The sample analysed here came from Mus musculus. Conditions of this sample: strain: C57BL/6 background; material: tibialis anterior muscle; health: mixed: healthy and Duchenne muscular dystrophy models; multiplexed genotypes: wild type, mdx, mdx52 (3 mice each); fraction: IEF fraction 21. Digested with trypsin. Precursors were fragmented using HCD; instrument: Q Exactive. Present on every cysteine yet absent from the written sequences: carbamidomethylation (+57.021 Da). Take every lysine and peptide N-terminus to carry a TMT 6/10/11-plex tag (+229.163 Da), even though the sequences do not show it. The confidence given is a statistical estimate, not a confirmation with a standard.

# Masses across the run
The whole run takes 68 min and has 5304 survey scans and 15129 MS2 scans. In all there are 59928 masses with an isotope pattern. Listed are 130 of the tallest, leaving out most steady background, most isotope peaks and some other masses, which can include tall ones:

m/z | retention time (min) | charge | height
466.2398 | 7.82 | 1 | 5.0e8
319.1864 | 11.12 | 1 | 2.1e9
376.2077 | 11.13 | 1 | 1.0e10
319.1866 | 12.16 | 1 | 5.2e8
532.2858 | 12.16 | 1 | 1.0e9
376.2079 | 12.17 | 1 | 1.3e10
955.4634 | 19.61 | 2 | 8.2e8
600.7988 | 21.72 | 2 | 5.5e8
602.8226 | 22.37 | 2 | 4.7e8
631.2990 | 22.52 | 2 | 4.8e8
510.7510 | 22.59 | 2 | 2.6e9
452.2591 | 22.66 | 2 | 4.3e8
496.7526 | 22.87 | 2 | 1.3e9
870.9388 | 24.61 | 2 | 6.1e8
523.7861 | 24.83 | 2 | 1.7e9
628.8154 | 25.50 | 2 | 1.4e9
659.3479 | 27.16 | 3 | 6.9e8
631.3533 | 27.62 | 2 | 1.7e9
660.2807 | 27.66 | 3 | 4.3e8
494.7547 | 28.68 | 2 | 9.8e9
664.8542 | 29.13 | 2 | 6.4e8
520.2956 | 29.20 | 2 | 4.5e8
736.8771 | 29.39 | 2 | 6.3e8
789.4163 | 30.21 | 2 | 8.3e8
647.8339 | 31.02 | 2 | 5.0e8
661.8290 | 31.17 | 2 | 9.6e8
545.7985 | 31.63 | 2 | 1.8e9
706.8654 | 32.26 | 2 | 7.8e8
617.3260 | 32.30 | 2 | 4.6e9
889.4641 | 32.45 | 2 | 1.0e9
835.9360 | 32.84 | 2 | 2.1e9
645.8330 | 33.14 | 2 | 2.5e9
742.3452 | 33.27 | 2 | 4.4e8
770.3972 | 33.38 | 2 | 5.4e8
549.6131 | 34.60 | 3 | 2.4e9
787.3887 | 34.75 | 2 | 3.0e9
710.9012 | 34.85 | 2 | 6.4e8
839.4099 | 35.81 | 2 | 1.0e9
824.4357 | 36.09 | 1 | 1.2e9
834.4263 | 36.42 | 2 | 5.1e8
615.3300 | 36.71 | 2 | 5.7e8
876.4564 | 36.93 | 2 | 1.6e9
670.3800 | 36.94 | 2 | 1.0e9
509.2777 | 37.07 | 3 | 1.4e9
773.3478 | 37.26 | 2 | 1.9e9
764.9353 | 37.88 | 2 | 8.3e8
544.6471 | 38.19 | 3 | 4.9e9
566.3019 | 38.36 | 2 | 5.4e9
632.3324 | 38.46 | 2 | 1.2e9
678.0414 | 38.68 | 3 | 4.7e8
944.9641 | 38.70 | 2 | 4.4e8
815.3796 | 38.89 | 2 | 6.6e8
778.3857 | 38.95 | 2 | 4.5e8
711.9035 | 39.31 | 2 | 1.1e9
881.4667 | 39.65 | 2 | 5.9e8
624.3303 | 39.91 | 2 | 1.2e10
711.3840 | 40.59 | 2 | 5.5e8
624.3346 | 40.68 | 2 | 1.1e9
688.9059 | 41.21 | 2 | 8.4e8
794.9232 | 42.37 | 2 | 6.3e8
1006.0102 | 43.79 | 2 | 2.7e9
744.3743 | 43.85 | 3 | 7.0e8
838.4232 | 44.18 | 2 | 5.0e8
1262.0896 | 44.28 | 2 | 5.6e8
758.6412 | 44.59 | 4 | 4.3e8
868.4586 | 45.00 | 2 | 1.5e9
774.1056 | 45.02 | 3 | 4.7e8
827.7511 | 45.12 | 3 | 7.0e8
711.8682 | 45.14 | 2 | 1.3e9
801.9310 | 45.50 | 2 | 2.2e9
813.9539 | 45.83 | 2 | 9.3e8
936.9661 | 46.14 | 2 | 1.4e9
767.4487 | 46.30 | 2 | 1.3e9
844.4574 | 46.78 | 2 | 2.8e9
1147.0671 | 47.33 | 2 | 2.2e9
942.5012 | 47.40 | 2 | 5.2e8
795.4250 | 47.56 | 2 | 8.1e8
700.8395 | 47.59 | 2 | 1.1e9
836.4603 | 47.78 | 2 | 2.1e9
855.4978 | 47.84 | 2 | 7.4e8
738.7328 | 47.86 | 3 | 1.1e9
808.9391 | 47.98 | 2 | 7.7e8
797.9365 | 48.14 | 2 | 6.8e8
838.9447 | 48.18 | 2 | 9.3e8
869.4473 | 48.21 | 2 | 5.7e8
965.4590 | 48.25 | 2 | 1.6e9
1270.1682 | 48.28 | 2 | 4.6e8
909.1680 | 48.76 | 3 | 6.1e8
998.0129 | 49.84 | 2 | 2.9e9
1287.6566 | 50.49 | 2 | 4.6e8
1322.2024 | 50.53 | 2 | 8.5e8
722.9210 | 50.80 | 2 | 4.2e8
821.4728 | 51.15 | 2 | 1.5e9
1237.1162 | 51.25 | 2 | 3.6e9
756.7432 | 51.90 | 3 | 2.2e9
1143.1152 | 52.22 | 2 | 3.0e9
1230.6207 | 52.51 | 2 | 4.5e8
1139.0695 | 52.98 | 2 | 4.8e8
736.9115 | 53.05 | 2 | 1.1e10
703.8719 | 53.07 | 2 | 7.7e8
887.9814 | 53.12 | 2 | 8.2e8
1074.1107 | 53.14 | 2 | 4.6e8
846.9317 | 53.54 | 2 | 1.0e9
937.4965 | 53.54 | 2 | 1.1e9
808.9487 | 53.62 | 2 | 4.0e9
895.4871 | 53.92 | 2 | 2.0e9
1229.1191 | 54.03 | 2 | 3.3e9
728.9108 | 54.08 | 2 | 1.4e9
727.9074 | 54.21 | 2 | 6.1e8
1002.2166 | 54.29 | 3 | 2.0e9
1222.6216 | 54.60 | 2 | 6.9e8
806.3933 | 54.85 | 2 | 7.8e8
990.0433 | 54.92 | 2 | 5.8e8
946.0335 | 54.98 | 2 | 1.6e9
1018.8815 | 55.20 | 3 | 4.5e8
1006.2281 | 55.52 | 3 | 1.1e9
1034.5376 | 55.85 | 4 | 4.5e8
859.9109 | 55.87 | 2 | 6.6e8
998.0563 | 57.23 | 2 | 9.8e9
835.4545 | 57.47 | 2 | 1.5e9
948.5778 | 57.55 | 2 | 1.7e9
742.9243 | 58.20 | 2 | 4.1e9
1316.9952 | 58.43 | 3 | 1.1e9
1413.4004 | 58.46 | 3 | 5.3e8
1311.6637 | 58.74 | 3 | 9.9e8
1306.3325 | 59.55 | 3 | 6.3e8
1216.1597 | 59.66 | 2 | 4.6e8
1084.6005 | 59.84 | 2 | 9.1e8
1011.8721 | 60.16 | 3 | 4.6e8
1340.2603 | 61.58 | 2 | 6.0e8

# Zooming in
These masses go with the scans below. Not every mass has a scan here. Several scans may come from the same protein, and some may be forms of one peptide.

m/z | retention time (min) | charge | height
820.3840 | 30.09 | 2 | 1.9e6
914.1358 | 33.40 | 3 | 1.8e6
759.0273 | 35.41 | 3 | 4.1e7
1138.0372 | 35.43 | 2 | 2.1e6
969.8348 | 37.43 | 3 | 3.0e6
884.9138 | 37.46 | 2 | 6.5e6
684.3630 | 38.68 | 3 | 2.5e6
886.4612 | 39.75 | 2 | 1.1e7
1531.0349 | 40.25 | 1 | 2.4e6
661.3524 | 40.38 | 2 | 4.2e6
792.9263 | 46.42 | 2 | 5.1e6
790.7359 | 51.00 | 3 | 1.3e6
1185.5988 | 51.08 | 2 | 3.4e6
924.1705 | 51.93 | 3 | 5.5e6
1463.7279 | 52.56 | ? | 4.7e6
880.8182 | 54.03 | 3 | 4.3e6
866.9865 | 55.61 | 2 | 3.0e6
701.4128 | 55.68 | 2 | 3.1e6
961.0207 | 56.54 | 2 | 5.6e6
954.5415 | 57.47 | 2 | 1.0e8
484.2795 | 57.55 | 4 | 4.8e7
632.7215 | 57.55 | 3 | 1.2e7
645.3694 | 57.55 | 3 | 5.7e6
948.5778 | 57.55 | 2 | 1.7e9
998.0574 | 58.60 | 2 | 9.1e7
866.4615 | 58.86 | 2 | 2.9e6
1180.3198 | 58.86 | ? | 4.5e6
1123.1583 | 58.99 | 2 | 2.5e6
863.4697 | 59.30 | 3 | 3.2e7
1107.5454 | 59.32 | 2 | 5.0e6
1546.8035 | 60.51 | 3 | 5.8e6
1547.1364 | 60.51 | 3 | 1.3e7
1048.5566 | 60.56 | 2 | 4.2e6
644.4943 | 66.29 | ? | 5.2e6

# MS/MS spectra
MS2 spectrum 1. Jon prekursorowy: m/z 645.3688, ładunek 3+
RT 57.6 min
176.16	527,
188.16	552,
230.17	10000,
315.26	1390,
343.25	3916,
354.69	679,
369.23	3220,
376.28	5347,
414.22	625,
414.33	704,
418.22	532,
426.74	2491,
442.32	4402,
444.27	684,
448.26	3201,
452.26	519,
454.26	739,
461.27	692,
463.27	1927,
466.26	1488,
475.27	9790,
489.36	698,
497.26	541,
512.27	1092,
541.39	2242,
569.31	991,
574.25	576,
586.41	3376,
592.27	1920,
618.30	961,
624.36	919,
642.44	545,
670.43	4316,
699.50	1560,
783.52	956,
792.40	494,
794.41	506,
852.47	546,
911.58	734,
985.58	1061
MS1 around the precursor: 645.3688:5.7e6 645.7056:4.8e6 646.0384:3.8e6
Putative peptide: LVVEISDPDLPLK with a calcium ion in place of two protons (+37.947 Da); the site is not settled
P(correct): 0.90
Matched peaks: 230.17 is tag ion, 315.26 is a1, 343.25 is b1, 376.28 is y1, 414.33 is a2, 418.22 is y5-NH3++, 426.74 is y5++, 442.32 is b2, 466.26 is y6-H2O++, 475.27 is y6++, 489.36 is y2, 541.39 is b3, 574.25 is internal PD(ca)LPL, 586.41 is y3, 642.44 is a4, 670.43 is b4, 699.50 is y4, 783.52 is b5, 852.47 is y5, 985.58 is b7

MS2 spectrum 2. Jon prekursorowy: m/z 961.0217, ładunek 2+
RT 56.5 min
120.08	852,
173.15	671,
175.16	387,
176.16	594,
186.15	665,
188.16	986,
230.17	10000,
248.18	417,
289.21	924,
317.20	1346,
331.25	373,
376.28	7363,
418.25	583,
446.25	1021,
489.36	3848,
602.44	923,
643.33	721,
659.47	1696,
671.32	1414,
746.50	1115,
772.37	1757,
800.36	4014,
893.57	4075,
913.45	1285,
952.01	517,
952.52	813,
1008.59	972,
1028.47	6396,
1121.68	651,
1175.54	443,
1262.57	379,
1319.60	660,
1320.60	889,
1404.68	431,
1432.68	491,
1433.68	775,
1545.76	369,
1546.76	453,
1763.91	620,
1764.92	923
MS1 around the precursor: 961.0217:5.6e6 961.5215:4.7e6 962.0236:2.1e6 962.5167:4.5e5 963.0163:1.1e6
Putative peptide: SED(-h2o)AGELDFSGLLK
P(correct): 0.85
Matched peaks: 120.08 is immonium F, 230.17 is tag ion, 289.21 is a1, 317.20 is b1, 376.28 is y1, 418.25 is a2, 446.25 is b2, 489.36 is y2, 602.44 is y3, 643.33 is a5, 659.47 is y4, 671.32 is b5, 746.50 is y5, 772.37 is a6, 800.36 is b6, 893.57 is y6, 913.45 is b7, 952.01 is prec-H2O++, 952.52 is prec-H2O++ 13C, 1008.59 is y7, 1028.47 is b8, 1121.68 is y8, 1175.54 is b9, 1262.57 is b10, 1319.60 is b11, 1320.60 is b11 13C, 1404.68 is a12, 1432.68 is b12, 1433.68 is b12 13C, 1545.76 is b13, 1546.76 is b13 13C

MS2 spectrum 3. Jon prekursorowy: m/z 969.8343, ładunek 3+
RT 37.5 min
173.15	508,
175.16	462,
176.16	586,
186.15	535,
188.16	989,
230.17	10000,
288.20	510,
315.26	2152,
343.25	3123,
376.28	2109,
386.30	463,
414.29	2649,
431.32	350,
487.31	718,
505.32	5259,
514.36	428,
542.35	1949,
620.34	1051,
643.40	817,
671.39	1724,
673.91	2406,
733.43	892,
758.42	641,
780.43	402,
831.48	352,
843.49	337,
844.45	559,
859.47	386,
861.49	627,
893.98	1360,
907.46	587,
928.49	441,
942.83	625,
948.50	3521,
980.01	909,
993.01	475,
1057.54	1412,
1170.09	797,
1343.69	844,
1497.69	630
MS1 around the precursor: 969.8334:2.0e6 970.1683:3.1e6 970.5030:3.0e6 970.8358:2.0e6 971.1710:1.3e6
Putative peptide: LAQESTM(ox)DVEN(-nh3)DKQQLDEK
P(correct): 0.70
Matched peaks: 230.17 is tag ion, 315.26 is a1, 343.25 is b1, 376.28 is y1, 386.30 is a2, 414.29 is b2, 487.31 is y2-H2O, 505.32 is y2, 514.36 is a3, 542.35 is b3, 620.34 is y3, 643.40 is a4, 671.39 is b4, 673.91 is y7++, 733.43 is y4, 758.42 is b5, 831.48 is a6, 844.45 is y10++, 859.47 is b6, 861.49 is y5, 893.98 is y11++, 948.50 is prec-CH4SO+++, 1057.54 is b8-CH4SO, 1497.69 is b12-CH4SO

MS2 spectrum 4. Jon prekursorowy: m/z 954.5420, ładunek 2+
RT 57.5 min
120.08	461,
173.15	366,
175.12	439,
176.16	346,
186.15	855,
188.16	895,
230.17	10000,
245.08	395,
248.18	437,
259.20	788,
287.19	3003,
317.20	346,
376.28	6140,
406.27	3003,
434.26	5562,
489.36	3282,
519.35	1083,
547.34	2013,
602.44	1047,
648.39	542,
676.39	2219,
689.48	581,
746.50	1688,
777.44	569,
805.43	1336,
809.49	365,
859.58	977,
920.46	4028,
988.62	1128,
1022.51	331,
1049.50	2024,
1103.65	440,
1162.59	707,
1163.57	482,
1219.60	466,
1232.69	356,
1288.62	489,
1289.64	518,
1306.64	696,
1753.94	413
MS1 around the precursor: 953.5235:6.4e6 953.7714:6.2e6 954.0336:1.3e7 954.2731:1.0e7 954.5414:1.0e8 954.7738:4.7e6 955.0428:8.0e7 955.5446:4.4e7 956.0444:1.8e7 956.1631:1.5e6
Putative peptide: GFIEEDELGSILK
P(correct): 0.99
Matched peaks: 120.08 is immonium F, 230.17 is tag ion, 245.08 is internal ED, 259.20 is a1, 287.19 is b1, 376.28 is y1, 406.27 is a2, 434.26 is b2, 489.36 is y2, 519.35 is a3, 547.34 is b3, 602.44 is y3, 648.39 is a4, 676.39 is b4, 689.48 is y4, 746.50 is y5, 777.44 is a5, 805.43 is b5, 859.58 is y6, 920.46 is b6, 988.62 is y7, 1049.50 is b7, 1103.65 is y8, 1162.59 is b8, 1219.60 is b9, 1232.69 is y9, 1288.62 is b10-H2O, 1289.64 is b10-H2O 13C, 1306.64 is b10

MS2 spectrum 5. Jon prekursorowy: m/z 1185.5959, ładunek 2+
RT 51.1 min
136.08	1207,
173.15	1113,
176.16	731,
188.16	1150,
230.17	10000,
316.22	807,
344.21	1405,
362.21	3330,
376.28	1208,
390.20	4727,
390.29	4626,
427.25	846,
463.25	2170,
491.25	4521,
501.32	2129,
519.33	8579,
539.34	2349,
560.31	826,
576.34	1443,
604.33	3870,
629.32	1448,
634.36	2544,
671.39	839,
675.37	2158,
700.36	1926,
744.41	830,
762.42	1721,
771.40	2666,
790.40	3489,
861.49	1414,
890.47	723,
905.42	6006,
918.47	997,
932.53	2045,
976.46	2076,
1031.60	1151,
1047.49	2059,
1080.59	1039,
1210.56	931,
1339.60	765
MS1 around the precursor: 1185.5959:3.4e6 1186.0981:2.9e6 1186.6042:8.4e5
Putative peptide: CTLADDAAYEVAVQDE(me)K
P(correct): 0.90
Matched peaks: 136.08 is immonium Y, 230.17 is tag ion, 362.21 is a1, 376.28 is y1, 390.20 is b1, 463.25 is a2, 491.25 is b2, 501.32 is y2-H2O, 519.33 is y2, 576.34 is a3, 604.33 is b3, 634.36 is y3, 675.37 is b4, 744.41 is y4-H2O, 762.42 is y4, 790.40 is b5, 861.49 is y5, 905.42 is b6, 932.53 is y6, 976.46 is b7, 1031.60 is y7, 1047.49 is b8, 1210.56 is b9, 1339.60 is b10

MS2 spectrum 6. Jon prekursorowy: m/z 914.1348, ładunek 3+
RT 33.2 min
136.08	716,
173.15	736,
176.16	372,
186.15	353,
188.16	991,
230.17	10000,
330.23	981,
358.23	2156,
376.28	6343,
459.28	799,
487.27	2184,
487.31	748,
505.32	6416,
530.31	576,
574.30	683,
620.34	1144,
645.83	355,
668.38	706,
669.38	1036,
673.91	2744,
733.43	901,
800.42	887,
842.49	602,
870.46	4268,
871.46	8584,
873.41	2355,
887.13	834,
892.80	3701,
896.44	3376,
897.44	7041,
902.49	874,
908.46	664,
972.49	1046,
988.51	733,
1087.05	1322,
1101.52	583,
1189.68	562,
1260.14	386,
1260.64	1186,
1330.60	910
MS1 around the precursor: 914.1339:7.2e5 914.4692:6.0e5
Putative peptide: QESTM(ox)DVENDKQQLDEK
P(correct): 0.99
Matched peaks: 230.17 is tag ion, 330.23 is a1, 358.23 is b1, 376.28 is y1, 459.28 is a2, 487.27 is b2, 487.31 is y2-H2O, 505.32 is y2, 574.30 is b3, 620.34 is y3, 673.91 is y7++, 733.43 is y4, 873.41 is b6-CH4SO, 892.80 is prec-CH4SO+++, 902.49 is y11++, 908.46 is prec-NH3+++, 972.49 is b7-CH4SO, 1101.52 is b8-CH4SO, 1330.60 is b10-CH4SO

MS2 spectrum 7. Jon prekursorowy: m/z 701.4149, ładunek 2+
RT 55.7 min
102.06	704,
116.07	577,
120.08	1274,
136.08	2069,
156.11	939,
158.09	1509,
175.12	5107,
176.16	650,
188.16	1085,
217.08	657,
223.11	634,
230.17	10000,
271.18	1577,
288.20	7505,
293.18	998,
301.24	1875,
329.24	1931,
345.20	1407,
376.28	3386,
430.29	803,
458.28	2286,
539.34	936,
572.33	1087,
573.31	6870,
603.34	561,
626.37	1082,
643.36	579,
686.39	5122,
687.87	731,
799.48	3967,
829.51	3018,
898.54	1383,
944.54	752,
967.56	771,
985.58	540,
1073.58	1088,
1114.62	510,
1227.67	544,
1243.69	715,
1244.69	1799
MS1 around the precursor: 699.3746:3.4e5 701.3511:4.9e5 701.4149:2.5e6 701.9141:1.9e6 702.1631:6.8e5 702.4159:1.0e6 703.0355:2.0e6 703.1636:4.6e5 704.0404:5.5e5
Putative peptide: VEDLIVSELR
P(correct): 0.99
Matched peaks: 102.06 is immonium E, 158.09 is y1-NH3, 175.12 is y1, 217.08 is internal SE, 230.17 is tag ion, 271.18 is y2-NH3, 288.20 is y2, 301.24 is a1, 329.24 is b1, 430.29 is a2, 458.28 is b2, 573.31 is b3, 603.34 is y5, 686.39 is b4, 799.48 is b5, 829.51 is y7, 898.54 is b6, 944.54 is y8, 967.56 is b7-H2O, 985.58 is b7, 1073.58 is y9, 1114.62 is b8

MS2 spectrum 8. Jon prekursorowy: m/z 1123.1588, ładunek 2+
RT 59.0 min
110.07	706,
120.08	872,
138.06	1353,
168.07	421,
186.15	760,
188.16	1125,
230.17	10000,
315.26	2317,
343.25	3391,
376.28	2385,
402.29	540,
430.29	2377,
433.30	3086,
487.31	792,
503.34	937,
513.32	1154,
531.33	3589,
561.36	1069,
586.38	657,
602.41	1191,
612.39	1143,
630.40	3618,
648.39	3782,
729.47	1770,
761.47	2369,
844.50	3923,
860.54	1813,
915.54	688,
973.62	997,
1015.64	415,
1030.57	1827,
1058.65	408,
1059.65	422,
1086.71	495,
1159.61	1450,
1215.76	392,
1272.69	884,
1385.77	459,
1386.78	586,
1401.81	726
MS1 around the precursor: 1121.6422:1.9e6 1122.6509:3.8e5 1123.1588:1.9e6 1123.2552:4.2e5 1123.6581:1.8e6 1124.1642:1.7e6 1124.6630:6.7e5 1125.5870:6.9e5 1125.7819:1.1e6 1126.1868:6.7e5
Putative peptide: LSTVVDADEIIVLSQGK
P(correct): 0.99
Matched peaks: 230.17 is tag ion, 315.26 is a1, 343.25 is b1, 376.28 is y1, 402.29 is a2, 430.29 is b2, 433.30 is y2, 503.34 is a3, 513.32 is b3-H2O, 531.33 is b3, 561.36 is y3, 602.41 is a4, 612.39 is b4-H2O, 630.40 is b4, 648.39 is y4, 729.47 is b5, 761.47 is y5, 844.50 is b6, 860.54 is y6, 915.54 is b7, 973.62 is y7, 1030.57 is b8, 1086.71 is y8, 1159.61 is b9, 1215.76 is y9, 1272.69 is b10, 1385.77 is b11, 1386.78 is b11 13C, 1401.81 is y11

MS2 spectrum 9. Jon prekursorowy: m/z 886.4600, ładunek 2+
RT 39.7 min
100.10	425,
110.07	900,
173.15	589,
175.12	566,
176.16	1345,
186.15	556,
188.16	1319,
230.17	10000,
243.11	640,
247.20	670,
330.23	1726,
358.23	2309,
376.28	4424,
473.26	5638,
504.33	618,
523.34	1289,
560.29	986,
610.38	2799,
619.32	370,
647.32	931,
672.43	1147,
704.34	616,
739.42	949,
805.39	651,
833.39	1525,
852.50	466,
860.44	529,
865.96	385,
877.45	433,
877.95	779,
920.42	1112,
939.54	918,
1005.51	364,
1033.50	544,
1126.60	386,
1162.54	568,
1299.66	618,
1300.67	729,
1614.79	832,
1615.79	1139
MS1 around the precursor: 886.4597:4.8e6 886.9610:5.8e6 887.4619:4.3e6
Putative peptide: QDSSGQ(deam)SLESFK
P(correct): 0.99
Matched peaks: 230.17 is tag ion, 330.23 is a1, 358.23 is b1, 376.28 is y1, 473.26 is b2, 523.34 is y2, 560.29 is b3, 610.38 is y3, 619.32 is a4, 647.32 is b4, 704.34 is b5, 739.42 is y4, 805.39 is a6, 833.39 is b6, 852.50 is y5, 877.45 is prec-H2O++, 877.95 is prec-NH3++, 920.42 is b7, 939.54 is y6, 1005.51 is a8, 1033.50 is b8, 1162.54 is b9, 1299.66 is y10, 1300.67 is y10 13C

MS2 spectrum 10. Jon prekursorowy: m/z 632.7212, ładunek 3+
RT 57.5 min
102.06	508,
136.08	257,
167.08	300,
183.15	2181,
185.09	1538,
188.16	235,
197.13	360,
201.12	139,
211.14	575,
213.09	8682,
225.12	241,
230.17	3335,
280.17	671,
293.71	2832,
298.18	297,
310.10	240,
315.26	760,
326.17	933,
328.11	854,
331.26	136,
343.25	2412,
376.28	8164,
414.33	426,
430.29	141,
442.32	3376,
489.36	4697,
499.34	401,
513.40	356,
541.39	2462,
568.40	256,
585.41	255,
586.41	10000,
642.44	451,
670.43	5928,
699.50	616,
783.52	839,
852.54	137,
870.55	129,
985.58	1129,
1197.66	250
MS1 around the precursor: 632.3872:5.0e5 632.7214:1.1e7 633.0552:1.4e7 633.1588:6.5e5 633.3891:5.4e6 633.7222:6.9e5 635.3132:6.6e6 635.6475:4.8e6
Relative to scan 1, this peptide measures about 37.94 Da lighter. Recurring here: that scan's b3, b4, b5, b7, y1, y2, y3 and y4.
Putative peptide: LVVEISDPDLPLK
P(correct): 0.99
Matched peaks: 102.06 is immonium E, 183.15 is internal LP-CO, 185.09 is internal DP-CO, 201.12 is internal IS, 211.14 is internal LP, 213.09 is internal DP, 230.17 is tag ion, 293.71 is y3++, 315.26 is a1, 326.17 is internal PDL, 328.11 is internal DPD, 343.25 is b1, 376.28 is y1, 414.33 is a2, 442.32 is b2, 489.36 is y2, 513.40 is a3, 541.39 is b3, 568.40 is y3-H2O, 586.41 is y3, 642.44 is a4, 670.43 is b4, 699.50 is y4, 783.52 is b5, 852.54 is b6-H2O, 870.55 is b6, 985.58 is b7, 1197.66 is b9

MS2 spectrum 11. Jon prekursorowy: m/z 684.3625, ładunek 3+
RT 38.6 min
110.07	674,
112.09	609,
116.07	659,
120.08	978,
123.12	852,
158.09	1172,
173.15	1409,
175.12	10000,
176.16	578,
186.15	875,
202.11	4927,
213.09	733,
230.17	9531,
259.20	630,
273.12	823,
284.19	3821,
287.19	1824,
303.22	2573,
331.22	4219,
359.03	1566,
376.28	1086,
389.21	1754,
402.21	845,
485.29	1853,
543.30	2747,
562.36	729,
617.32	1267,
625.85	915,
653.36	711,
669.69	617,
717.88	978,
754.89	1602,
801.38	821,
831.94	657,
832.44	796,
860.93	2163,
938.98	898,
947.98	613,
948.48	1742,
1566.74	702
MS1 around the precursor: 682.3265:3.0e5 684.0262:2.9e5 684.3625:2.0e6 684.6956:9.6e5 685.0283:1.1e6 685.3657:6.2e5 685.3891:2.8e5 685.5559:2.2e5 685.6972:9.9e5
Putative peptide: TPDEEFKEVEVDR
P(correct): 0.99
Matched peaks: 112.09 is immonium R-NH3, 120.08 is immonium F, 158.09 is y1-NH3, 175.12 is y1, 213.09 is internal PD, 230.17 is tag ion, 273.12 is y2-NH3, 303.22 is a1, 331.22 is b1, 389.21 is y3, 543.30 is b3, 617.32 is y5, 625.85 is y8++, 653.36 is b7++, 717.88 is b8++, 754.89 is y10++, 801.38 is b5, 831.94 is b10++, 832.44 is b10++ 13C, 860.93 is y12++, 938.98 is b12++

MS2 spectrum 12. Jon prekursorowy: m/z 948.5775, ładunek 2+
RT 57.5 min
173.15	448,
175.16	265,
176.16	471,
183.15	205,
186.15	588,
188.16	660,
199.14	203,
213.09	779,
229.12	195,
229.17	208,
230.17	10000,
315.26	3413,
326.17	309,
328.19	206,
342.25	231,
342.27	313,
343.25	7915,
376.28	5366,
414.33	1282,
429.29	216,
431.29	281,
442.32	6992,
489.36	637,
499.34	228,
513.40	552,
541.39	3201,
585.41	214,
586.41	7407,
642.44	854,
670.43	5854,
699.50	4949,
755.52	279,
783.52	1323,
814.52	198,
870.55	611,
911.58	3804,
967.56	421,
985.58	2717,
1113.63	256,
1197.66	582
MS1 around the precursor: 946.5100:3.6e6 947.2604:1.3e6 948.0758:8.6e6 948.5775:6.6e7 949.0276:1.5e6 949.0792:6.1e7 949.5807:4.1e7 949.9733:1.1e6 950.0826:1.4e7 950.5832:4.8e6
The same neutral mass as scan 10, in a different charge state and at about the same time. The peaks in common include scan 10's b5, b6, b7, b9, y1, y2, y3 and y4.
Putative peptide: LVVEISDPDLPLK
P(correct): 0.99
Matched peaks: 199.14 is internal VV, 213.09 is internal DP, 229.12 is internal VE, 230.17 is tag ion, 315.26 is a1, 326.17 is internal PDL, 328.19 is internal VVE, 343.25 is b1, 376.28 is y1, 414.33 is a2, 442.32 is b2, 489.36 is y2, 513.40 is a3, 541.39 is b3, 586.41 is y3, 642.44 is a4, 670.43 is b4, 699.50 is y4, 755.52 is a5, 783.52 is b5, 814.52 is y5, 870.55 is b6, 911.58 is y6, 967.56 is b7-H2O, 985.58 is b7, 1113.63 is y8, 1197.66 is b9

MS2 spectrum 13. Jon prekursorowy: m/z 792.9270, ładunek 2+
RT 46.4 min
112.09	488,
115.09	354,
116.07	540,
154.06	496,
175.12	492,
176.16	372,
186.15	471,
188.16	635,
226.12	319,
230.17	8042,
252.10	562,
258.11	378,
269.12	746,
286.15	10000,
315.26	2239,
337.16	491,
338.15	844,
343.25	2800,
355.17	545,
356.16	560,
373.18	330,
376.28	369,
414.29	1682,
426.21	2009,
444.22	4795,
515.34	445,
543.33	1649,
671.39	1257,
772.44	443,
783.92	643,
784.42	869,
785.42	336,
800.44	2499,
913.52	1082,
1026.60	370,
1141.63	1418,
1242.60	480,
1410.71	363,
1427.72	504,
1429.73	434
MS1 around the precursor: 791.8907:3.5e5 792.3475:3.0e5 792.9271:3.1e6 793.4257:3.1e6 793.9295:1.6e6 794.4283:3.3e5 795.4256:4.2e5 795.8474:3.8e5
Putative peptide: IAEQELLDASE(-h2o)R
P(correct): 0.70
Competing matches: IAEQELLDAS(-h2o)ER 0.20
Same sequence; the site is what is uncertain.
Matched peaks (best match): 112.09 is immonium R-NH3, 175.12 is y1, 230.17 is tag ion, 258.11 is internal EQ, 269.12 is y2-NH3, 286.15 is y2, 315.26 is a1, 343.25 is b1, 355.17 is y3-H2O, 356.16 is y3-NH3, 373.18 is y3, 414.29 is b2, 426.21 is y4-H2O, 444.22 is y4, 515.34 is a3, 543.33 is b3, 671.39 is b4, 772.44 is a5, 783.92 is prec-H2O++, 784.42 is prec-H2O++ 13C, 785.42 is y7, 800.44 is b5, 913.52 is b6, 1026.60 is b7, 1141.63 is b8, 1242.60 is y11

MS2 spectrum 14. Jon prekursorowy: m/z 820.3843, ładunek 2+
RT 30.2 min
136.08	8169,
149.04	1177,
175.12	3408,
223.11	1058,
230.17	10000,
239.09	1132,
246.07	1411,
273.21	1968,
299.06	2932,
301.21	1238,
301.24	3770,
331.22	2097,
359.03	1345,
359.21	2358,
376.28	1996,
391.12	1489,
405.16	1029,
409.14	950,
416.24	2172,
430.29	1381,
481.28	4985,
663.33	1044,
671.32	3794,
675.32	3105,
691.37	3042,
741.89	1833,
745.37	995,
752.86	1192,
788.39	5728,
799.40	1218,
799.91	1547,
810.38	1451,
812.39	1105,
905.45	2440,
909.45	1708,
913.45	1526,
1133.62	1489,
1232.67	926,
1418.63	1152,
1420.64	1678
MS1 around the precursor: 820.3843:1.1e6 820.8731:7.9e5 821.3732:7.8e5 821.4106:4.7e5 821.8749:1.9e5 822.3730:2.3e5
Putative peptide: EM(ox)NDIEQICSR
P(correct): 0.90
Matched peaks: 175.12 is y1, 230.17 is tag ion, 331.22 is a1, 359.21 is b1, 405.16 is y3-NH3, 663.33 is y5, 671.32 is b4-CH4SO, 788.39 is prec-CH4SO++, 905.45 is y7, 913.45 is b6-CH4SO

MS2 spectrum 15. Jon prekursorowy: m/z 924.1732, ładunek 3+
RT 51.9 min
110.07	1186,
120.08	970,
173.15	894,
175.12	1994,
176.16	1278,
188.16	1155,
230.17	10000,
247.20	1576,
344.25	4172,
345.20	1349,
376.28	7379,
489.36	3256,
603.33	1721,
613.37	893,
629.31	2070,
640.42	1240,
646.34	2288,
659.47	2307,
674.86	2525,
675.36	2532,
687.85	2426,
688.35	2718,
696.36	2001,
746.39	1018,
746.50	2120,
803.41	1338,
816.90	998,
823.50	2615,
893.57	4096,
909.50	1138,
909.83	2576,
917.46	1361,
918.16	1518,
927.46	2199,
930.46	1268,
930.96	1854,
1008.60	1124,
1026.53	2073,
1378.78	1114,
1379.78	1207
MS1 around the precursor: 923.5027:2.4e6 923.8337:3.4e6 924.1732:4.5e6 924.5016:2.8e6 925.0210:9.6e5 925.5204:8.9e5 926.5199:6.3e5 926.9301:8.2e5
Putative peptide: RSGDGKSEDAGELDFSGLLK as its M+2 isotope
P(correct): 0.90
Matched peaks: 120.08 is immonium F, 230.17 is tag ion, 376.28 is y1, 489.36 is y2, 659.47 is y4, 746.50 is y5, 803.41 is y13-NH3++, 893.57 is y6, 1008.60 is y7, 1378.78 is y11, 1379.78 is y11 13C

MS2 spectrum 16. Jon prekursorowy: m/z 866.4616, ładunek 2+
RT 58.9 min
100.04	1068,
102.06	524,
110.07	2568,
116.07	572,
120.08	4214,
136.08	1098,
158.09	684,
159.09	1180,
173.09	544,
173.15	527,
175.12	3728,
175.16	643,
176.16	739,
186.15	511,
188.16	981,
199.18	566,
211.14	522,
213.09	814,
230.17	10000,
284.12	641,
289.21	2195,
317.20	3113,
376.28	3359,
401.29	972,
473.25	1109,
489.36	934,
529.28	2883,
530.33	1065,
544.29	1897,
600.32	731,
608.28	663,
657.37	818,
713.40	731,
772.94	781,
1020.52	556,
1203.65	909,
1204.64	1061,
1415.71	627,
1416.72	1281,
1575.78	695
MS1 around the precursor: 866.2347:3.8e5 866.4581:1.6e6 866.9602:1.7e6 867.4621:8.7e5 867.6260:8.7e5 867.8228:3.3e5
Putative peptide: SPDALSSWEELLR
P(correct): 0.99
Matched peaks: 102.06 is immonium E, 158.09 is y1-NH3, 159.09 is immonium W, 175.12 is y1, 230.17 is tag ion, 284.12 is internal PDA, 289.21 is a1, 317.20 is b1, 401.29 is y3, 529.28 is b3, 530.33 is y4, 600.32 is b4, 713.40 is b5, 1203.65 is y10, 1204.64 is y10 13C, 1415.71 is y12

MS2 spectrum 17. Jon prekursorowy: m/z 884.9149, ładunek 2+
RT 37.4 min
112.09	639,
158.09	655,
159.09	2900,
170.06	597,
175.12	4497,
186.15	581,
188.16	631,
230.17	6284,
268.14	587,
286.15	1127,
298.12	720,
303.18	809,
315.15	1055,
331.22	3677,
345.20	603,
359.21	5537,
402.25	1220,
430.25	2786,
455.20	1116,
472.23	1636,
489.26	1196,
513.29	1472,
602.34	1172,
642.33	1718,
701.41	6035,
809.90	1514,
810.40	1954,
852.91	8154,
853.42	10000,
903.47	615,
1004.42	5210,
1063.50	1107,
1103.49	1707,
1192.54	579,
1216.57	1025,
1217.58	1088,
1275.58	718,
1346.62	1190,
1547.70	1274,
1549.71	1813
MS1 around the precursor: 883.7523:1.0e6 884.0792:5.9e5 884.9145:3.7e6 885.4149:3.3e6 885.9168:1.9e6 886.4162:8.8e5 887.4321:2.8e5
Putative peptide: EAM(ox)ECSDVIWQR
P(correct): 0.99
Matched peaks: 112.09 is immonium R-NH3, 158.09 is y1-NH3, 159.09 is immonium W, 175.12 is y1, 230.17 is tag ion, 286.15 is y2-NH3, 303.18 is y2, 315.15 is internal WQ, 331.22 is a1, 359.21 is b1, 402.25 is a2, 430.25 is b2, 472.23 is y3-NH3, 489.26 is y3, 513.29 is b3-CH4SO, 602.34 is y4, 642.33 is b4-CH4SO, 701.41 is y5, 852.91 is prec-CH4SO++, 853.42 is prec-CH4SO++ 13C, 903.47 is y7, 1004.42 is b7-CH4SO, 1063.50 is y8, 1103.49 is b8-CH4SO, 1192.54 is y9, 1216.57 is b9-CH4SO, 1217.58 is b9-CH4SO 13C, 1275.58 is y10-CH4SO, 1346.62 is y11-CH4SO

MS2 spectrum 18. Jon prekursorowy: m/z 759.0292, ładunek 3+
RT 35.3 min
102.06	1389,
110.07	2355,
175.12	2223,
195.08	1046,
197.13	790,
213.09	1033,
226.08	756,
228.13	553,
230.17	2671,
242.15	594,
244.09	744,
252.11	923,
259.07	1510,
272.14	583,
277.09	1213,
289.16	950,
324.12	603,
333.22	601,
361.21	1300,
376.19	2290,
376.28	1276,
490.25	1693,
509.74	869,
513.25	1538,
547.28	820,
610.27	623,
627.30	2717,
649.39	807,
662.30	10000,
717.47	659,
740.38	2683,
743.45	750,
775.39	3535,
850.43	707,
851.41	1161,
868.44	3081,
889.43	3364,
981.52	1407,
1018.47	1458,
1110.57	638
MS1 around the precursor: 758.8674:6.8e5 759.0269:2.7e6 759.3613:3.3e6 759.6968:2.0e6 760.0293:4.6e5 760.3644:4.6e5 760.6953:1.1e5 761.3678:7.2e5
Putative peptide: MEGDLNEM(ox)EIQLNHSNR
P(correct): 0.99
Matched peaks: 102.06 is immonium E, 110.07 is immonium H, 175.12 is y1, 226.08 is internal NE-H2O, 228.13 is internal LN, 230.17 is tag ion, 242.15 is internal IQ, 244.09 is internal NE, 252.11 is internal NH, 259.07 is internal EM(ox)-H2O, 272.14 is y2-NH3, 277.09 is internal EM(ox), 289.16 is y2, 333.22 is a1, 361.21 is b1, 376.19 is y3, 490.25 is b2, 513.25 is y4, 547.28 is b3, 610.27 is y5-NH3, 627.30 is y5, 662.30 is b4, 740.38 is y6, 775.39 is b5, 850.43 is y7-H2O, 851.41 is y7-NH3, 868.44 is y7, 889.43 is b6, 981.52 is y8, 1018.47 is b7, 1110.57 is y9

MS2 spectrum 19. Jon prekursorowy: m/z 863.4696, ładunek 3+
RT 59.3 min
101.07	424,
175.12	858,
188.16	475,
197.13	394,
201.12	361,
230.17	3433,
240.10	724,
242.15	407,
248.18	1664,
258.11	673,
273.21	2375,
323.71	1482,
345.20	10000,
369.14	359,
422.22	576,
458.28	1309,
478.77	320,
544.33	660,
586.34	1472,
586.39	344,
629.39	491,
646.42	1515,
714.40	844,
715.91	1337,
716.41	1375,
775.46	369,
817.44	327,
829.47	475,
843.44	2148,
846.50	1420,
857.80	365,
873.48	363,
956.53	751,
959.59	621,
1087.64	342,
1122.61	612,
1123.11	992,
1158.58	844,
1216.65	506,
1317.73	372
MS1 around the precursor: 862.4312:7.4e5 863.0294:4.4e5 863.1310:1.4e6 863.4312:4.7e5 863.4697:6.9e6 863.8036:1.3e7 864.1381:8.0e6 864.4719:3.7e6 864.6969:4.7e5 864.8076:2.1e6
Putative peptide: N(deam)LQQEISDLTEQIAEGGKR
P(correct): 0.99
Matched peaks: 101.07 is immonium Q, 175.12 is y1, 201.12 is internal IS, 230.17 is tag ion, 240.10 is internal QE-H2O, 242.15 is internal LQ, 258.11 is internal QE, 323.71 is y4++, 345.20 is b1, 458.28 is b2, 544.33 is y8++, 586.34 is b3, 629.39 is y4-NH3, 646.42 is y4, 714.40 is b4, 715.91 is y11++, 716.41 is y11++ 13C, 775.46 is y5, 829.47 is y6-NH3, 843.44 is b5, 846.50 is y6, 857.80 is prec-NH3+++, 873.48 is y14++, 956.53 is b6, 959.59 is y7, 1087.64 is y8, 1122.61 is y18++, 1123.11 is y18++ 13C, 1158.58 is b8, 1317.73 is y10

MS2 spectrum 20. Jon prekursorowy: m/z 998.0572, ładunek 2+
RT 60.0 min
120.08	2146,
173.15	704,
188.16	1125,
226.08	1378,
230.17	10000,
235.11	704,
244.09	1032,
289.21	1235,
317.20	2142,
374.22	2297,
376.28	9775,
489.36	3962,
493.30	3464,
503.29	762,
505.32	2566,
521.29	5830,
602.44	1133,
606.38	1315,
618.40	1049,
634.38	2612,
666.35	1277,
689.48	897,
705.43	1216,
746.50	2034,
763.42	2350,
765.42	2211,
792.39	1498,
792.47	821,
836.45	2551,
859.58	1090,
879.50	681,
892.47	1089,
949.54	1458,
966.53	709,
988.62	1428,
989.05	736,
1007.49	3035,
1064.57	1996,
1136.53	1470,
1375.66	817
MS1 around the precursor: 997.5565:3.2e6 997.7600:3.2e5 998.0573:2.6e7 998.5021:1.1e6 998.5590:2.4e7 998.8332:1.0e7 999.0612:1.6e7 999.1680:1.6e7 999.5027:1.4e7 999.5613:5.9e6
Against scan 4, this peptide measures about 87.03 Da heavier. Shared peaks include that scan's y1, y2, y3, y4, y5, y6 and y7. Moved by the same mass: that scan's b1 to 374.22 (b2 here), b2 to 521.29 (b3 here), b3 to 634.38 (b4 here), b4 to 763.42 (b5 here), b5 to 892.47 (b6 here).
Putative peptide: SGFIEEDELGSILK
P(correct): 0.99
Matched peaks: 120.08 is immonium F, 230.17 is tag ion, 289.21 is a1, 317.20 is b1, 374.22 is b2, 376.28 is y1, 489.36 is y2, 493.30 is a3, 503.29 is b3-H2O, 521.29 is b3, 602.44 is y3, 606.38 is a4, 634.38 is b4, 689.48 is y4, 746.50 is y5, 763.42 is b5, 859.58 is y6, 892.47 is b6, 988.62 is y7, 989.05 is prec-H2O++, 1007.49 is b7, 1136.53 is b8, 1375.66 is b11-H2O

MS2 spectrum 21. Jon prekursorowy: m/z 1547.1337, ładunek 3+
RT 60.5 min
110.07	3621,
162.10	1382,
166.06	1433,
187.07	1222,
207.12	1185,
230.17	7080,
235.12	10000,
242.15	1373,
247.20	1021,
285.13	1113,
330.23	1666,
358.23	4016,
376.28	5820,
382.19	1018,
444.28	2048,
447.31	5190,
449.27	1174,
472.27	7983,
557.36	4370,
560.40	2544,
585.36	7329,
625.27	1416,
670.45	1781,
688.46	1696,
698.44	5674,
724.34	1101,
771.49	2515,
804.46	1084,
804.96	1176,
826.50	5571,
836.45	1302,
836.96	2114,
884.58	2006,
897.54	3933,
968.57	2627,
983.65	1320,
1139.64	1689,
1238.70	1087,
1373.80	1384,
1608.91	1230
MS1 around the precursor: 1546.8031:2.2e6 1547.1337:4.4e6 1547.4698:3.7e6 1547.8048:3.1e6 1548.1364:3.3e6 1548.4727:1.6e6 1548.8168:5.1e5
Putative peptide: QNLLQAAGNVGQASGELLQQIGESDTDPHFQDVLM(ox)QLAK as its M+1 isotope
P(correct): 0.55
Competing matches: QNLLQAAGNVGQASGELLQ(deam)QIGESDTDPHFQDVLM(ox)QLAK 0.05; QNLLQAAGNVGQASGELLQQ(deam)IGESDTDPHFQDVLM(ox)QLAK 0.05; QNLLQAAGNVGQ(deam)ASGELLQQIGESDTDPHFQDVLM(ox)QLAK 0.05
A deamidated peptide is hard to tell from a heavier isotope of the unmodified one.
Matched peaks (best match): 110.07 is immonium H, 187.07 is internal GE, 207.12 is internal PH-CO, 230.17 is tag ion, 235.12 is internal PH, 242.15 is internal LQ, 285.13 is internal HF, 330.23 is a1, 358.23 is b1, 376.28 is y1, 382.19 is internal PHF, 444.28 is a2, 447.31 is y2, 472.27 is b2, 557.36 is a3, 560.40 is y3, 585.36 is b3, 625.27 is internal PHFQD, 670.45 is y4-H2O, 688.46 is y4, 698.44 is b4, 724.34 is internal PHFQDV, 771.49 is y5-CH4SO, 804.46 is y12-CH4SO++, 804.96 is y12-CH4SO++ 13C, 826.50 is b5, 836.45 is y12++, 836.96 is y12++ 13C, 884.58 is y6-CH4SO, 897.54 is b6, 968.57 is b7, 983.65 is y7-CH4SO, 1139.64 is b9, 1238.70 is b10, 1373.80 is y10-CH4SO

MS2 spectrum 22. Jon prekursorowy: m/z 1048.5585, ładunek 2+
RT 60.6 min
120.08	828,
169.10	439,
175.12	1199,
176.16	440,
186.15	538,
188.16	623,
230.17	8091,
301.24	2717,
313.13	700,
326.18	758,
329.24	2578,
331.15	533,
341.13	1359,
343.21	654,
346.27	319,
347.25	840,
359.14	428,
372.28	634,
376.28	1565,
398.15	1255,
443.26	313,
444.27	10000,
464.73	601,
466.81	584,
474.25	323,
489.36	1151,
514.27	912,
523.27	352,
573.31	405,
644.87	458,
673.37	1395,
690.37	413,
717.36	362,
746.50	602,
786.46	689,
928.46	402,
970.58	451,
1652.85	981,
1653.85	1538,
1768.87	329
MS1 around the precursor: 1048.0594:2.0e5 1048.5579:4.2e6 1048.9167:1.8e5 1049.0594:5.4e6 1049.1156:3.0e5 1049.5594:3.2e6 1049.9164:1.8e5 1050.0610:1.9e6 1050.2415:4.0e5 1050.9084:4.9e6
Putative peptide: VN(deam)GSEQTVVAFFIMPAR
P(correct): 0.90
Matched peaks: 120.08 is immonium F, 169.10 is internal PA, 175.12 is y1, 230.17 is tag ion, 301.24 is a1, 326.18 is y3-NH3, 329.24 is b1, 343.21 is y3, 444.27 is b2, 474.25 is y4, 717.36 is b5, 928.46 is b7-H2O, 1652.85 is y15, 1653.85 is y15 13C

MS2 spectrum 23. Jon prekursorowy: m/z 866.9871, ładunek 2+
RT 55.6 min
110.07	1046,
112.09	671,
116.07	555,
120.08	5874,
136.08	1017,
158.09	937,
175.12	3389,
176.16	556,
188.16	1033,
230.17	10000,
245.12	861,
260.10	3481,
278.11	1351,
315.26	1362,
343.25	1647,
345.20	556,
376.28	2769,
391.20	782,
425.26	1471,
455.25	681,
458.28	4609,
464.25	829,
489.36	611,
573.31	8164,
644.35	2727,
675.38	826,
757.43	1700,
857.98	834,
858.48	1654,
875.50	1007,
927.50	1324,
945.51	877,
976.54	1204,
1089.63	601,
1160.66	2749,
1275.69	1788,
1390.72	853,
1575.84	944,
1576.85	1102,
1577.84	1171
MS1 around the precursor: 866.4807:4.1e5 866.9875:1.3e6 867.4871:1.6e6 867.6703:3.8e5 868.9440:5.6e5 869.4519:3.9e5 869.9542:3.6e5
Putative peptide: LDDALTSISAGVVSR
P(correct): 0.99
Matched peaks: 112.09 is immonium R-NH3, 158.09 is y1-NH3, 175.12 is y1, 230.17 is tag ion, 245.12 is y2-NH3, 315.26 is a1, 343.25 is b1, 458.28 is b2, 573.31 is b3, 644.35 is b4, 675.38 is y7, 757.43 is b5, 857.98 is prec-H2O++, 858.48 is b6, 875.50 is y9, 927.50 is b7-H2O, 945.51 is b7, 976.54 is y10, 1089.63 is y11, 1160.66 is y12, 1275.69 is y13, 1390.72 is y14

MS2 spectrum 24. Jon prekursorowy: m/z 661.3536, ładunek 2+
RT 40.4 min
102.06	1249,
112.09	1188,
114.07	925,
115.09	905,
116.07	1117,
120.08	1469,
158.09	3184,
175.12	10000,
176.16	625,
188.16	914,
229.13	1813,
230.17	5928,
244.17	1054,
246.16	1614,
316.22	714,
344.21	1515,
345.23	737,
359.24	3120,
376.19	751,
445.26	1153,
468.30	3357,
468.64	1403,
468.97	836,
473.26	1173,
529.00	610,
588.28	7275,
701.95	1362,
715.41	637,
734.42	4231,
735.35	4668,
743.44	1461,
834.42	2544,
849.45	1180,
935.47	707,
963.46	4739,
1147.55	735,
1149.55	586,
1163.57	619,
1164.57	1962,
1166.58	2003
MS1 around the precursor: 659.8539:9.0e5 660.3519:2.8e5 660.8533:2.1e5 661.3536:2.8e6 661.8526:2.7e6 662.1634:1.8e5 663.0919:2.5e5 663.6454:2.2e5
Putative peptide: NEDFVEIAR
P(correct): 0.99
Matched peaks: 102.06 is immonium E, 112.09 is immonium R-NH3, 120.08 is immonium F, 158.09 is y1-NH3, 175.12 is y1, 229.13 is y2-NH3, 230.17 is tag ion, 246.16 is y2, 316.22 is a1, 344.21 is b1, 359.24 is y3, 376.19 is internal FVE, 445.26 is a2, 473.26 is b2, 588.28 is b3, 734.42 is y6, 735.35 is b4, 834.42 is b5, 849.45 is y7, 935.47 is a6, 963.46 is b6

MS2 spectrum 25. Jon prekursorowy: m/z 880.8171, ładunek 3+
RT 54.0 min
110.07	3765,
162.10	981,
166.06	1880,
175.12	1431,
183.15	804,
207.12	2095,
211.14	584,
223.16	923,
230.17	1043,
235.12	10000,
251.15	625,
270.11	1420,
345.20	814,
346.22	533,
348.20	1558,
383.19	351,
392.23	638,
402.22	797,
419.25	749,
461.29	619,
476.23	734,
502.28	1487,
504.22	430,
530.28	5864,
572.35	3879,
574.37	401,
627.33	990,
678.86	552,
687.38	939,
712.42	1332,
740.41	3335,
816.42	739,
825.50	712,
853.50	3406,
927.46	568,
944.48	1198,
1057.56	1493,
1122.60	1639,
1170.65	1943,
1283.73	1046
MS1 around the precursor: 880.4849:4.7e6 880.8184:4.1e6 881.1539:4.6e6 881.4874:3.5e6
Putative peptide: DGQPILPGDPHILLQEDGQVLR as its M+1 isotope
P(correct): 0.99
Matched peaks: 110.07 is immonium H, 175.12 is y1, 183.15 is internal PI-CO, 207.12 is internal PH-CO, 211.14 is internal PI, 223.16 is internal HI-CO, 230.17 is tag ion, 235.12 is internal PH, 251.15 is internal HI, 270.11 is internal PGD, 345.20 is b1, 348.20 is internal PHI, 383.19 is internal LPGD, 402.22 is b2, 461.29 is internal PHIL, 502.28 is a3, 504.22 is internal PGDPH, 530.28 is b3, 572.35 is y5, 627.33 is b4, 678.86 is b11++, 687.38 is y6, 712.42 is a5, 740.41 is b5, 816.42 is y7, 825.50 is a6, 853.50 is b6, 927.46 is y8-NH3, 944.48 is y8, 1057.56 is y9, 1122.60 is b9, 1170.65 is y10, 1283.73 is y11

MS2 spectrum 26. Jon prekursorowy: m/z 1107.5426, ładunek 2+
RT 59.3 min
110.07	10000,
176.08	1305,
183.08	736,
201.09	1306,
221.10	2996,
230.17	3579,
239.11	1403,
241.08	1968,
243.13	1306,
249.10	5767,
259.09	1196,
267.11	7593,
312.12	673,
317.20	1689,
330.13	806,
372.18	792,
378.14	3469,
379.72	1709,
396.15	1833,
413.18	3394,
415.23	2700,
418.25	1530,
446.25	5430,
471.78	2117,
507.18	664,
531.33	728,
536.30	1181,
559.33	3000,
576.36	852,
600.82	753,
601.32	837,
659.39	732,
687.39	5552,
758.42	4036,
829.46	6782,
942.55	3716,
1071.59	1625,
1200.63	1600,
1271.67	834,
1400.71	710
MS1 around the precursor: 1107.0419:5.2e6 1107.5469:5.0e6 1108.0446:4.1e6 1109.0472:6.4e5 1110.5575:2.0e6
Putative peptide: SELQAALEEAEASLEHEE
P(correct): 0.90
Matched peaks: 110.07 is immonium H, 183.08 is internal EA-H2O, 201.09 is internal EA, 230.17 is tag ion, 239.11 is internal EH-CO, 243.13 is internal EL, 249.10 is internal EH-H2O, 259.09 is y2-H2O, 267.11 is internal EH, 312.12 is internal EEA-H2O, 317.20 is b1, 330.13 is internal EEA, 372.18 is internal LEE, 396.15 is y3-H2O, 418.25 is a2, 446.25 is b2, 531.33 is a3, 559.33 is b3, 659.39 is a4, 687.39 is b4, 758.42 is b5, 829.46 is b6, 942.55 is b7, 1071.59 is b8, 1200.63 is b9, 1271.67 is b10, 1400.71 is b11

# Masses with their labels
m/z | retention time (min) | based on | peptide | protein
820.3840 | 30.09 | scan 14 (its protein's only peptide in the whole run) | EM(ox)NDIEQICSR | Xpnpep3 (rests on one peptide)
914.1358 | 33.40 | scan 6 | QESTM(ox)DVENDKQQLDEK | Myh1
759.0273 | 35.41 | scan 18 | MEGDLNEM(ox)EIQLNHSNR | Myh1 (or a close relative)
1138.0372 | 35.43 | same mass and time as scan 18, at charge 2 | MEGDLNEM(ox)EIQLNHSNR | Myh1 (or a close relative)
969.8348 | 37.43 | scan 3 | LAQESTM(ox)DVEN(-nh3)DKQQLDEK (uncertain) | Myh1, if the peptide is right
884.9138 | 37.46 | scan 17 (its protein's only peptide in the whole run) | EAM(ox)ECSDVIWQR | Lancl2 (rests on one peptide)
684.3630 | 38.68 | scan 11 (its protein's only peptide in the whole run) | TPDEEFKEVEVDR | Col12a1 (rests on one peptide)
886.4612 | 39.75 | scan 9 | QDSSGQ(deam)SLESFK | Mybpc2
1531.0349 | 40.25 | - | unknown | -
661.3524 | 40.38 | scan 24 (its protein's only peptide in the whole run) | NEDFVEIAR | Synj1 (rests on one peptide)
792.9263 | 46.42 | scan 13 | IAEQELLDASE(-h2o)R (site uncertain) | Myh1 (or a close relative)
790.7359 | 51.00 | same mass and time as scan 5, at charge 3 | CTLADDAAYEVAVQDE(me)K | Mybpc2
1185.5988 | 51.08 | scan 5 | CTLADDAAYEVAVQDE(me)K | Mybpc2
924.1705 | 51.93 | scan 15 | RSGDGKSEDAGELDFSGLLK as its M+2 isotope | Mybpc2
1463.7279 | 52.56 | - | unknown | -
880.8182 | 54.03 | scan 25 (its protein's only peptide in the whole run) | DGQPILPGDPHILLQEDGQVLR as its M+1 isotope | Hmcn2 (rests on one peptide)
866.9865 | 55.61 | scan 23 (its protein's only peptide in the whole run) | LDDALTSISAGVVSR | Agmo (rests on one peptide)
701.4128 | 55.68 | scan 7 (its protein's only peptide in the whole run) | VEDLIVSELR | Impa2 (rests on one peptide)
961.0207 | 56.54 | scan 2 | SED(-h2o)AGELDFSGLLK | Mybpc2
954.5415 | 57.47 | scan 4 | GFIEEDELGSILK | Pvalb
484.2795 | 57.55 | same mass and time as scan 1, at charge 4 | LVVEISDPDLPLK plus a calcium ion in place of two protons (+37.947 Da), site not determined | Mybpc2
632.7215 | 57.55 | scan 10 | LVVEISDPDLPLK | Mybpc2
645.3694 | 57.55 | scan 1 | LVVEISDPDLPLK + a calcium ion in place of two protons (+37.947 Da) (site open) | Mybpc2
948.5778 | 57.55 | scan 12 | LVVEISDPDLPLK | Mybpc2
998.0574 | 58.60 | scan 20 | SGFIEEDELGSILK | Pvalb
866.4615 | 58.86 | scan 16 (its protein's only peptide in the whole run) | SPDALSSWEELLR | Pbxip1 (rests on one peptide)
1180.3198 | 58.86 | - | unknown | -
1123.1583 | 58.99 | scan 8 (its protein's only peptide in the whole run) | LSTVVDADEIIVLSQGK | Abcb7 (rests on one peptide)
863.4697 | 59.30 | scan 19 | N(deam)LQQEISDLTEQIAEGGKR | Myh1 (or a close relative)
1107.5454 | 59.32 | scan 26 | SELQAALEEAEASLEHEE | Myh1
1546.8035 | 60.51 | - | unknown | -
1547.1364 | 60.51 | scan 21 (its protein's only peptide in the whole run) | QNLLQAAGNVGQASGELLQQIGESDTDPHFQDVLM(ox)QLAK as its M+1 isotope (uncertain) | Tln1, if the peptide is right (rests on one peptide)
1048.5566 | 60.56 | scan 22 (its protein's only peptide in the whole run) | VN(deam)GSEQTVVAFFIMPAR | Gys1 (rests on one peptide)
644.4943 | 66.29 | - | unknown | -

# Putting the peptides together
- Scans 1, 2, 5, 9, 10, 12 and 15: 5 peptides of Myosin-binding protein C, fast-type (Mybpc2, Q5XKE0). These scans cover residues 154-185, 271-283 and 313-329 of its 1136 residues.
- Scans 4 and 20: 2 peptides of Parvalbumin alpha (Pvalb, P32848). These scans cover residues 56-69 of its 110 residues.
- Scans 6, 13, 18, 19 and 26: 5 peptides of Myosin-1 (Myh1, Q5SX40). These scans cover residues 1070-1086, 1511-1529, 1545-1562, 1625-1641 and 1708-1719 of its 1942 residues. 3 of the peptides could also come from a close relative. Scan 3 may belong here too.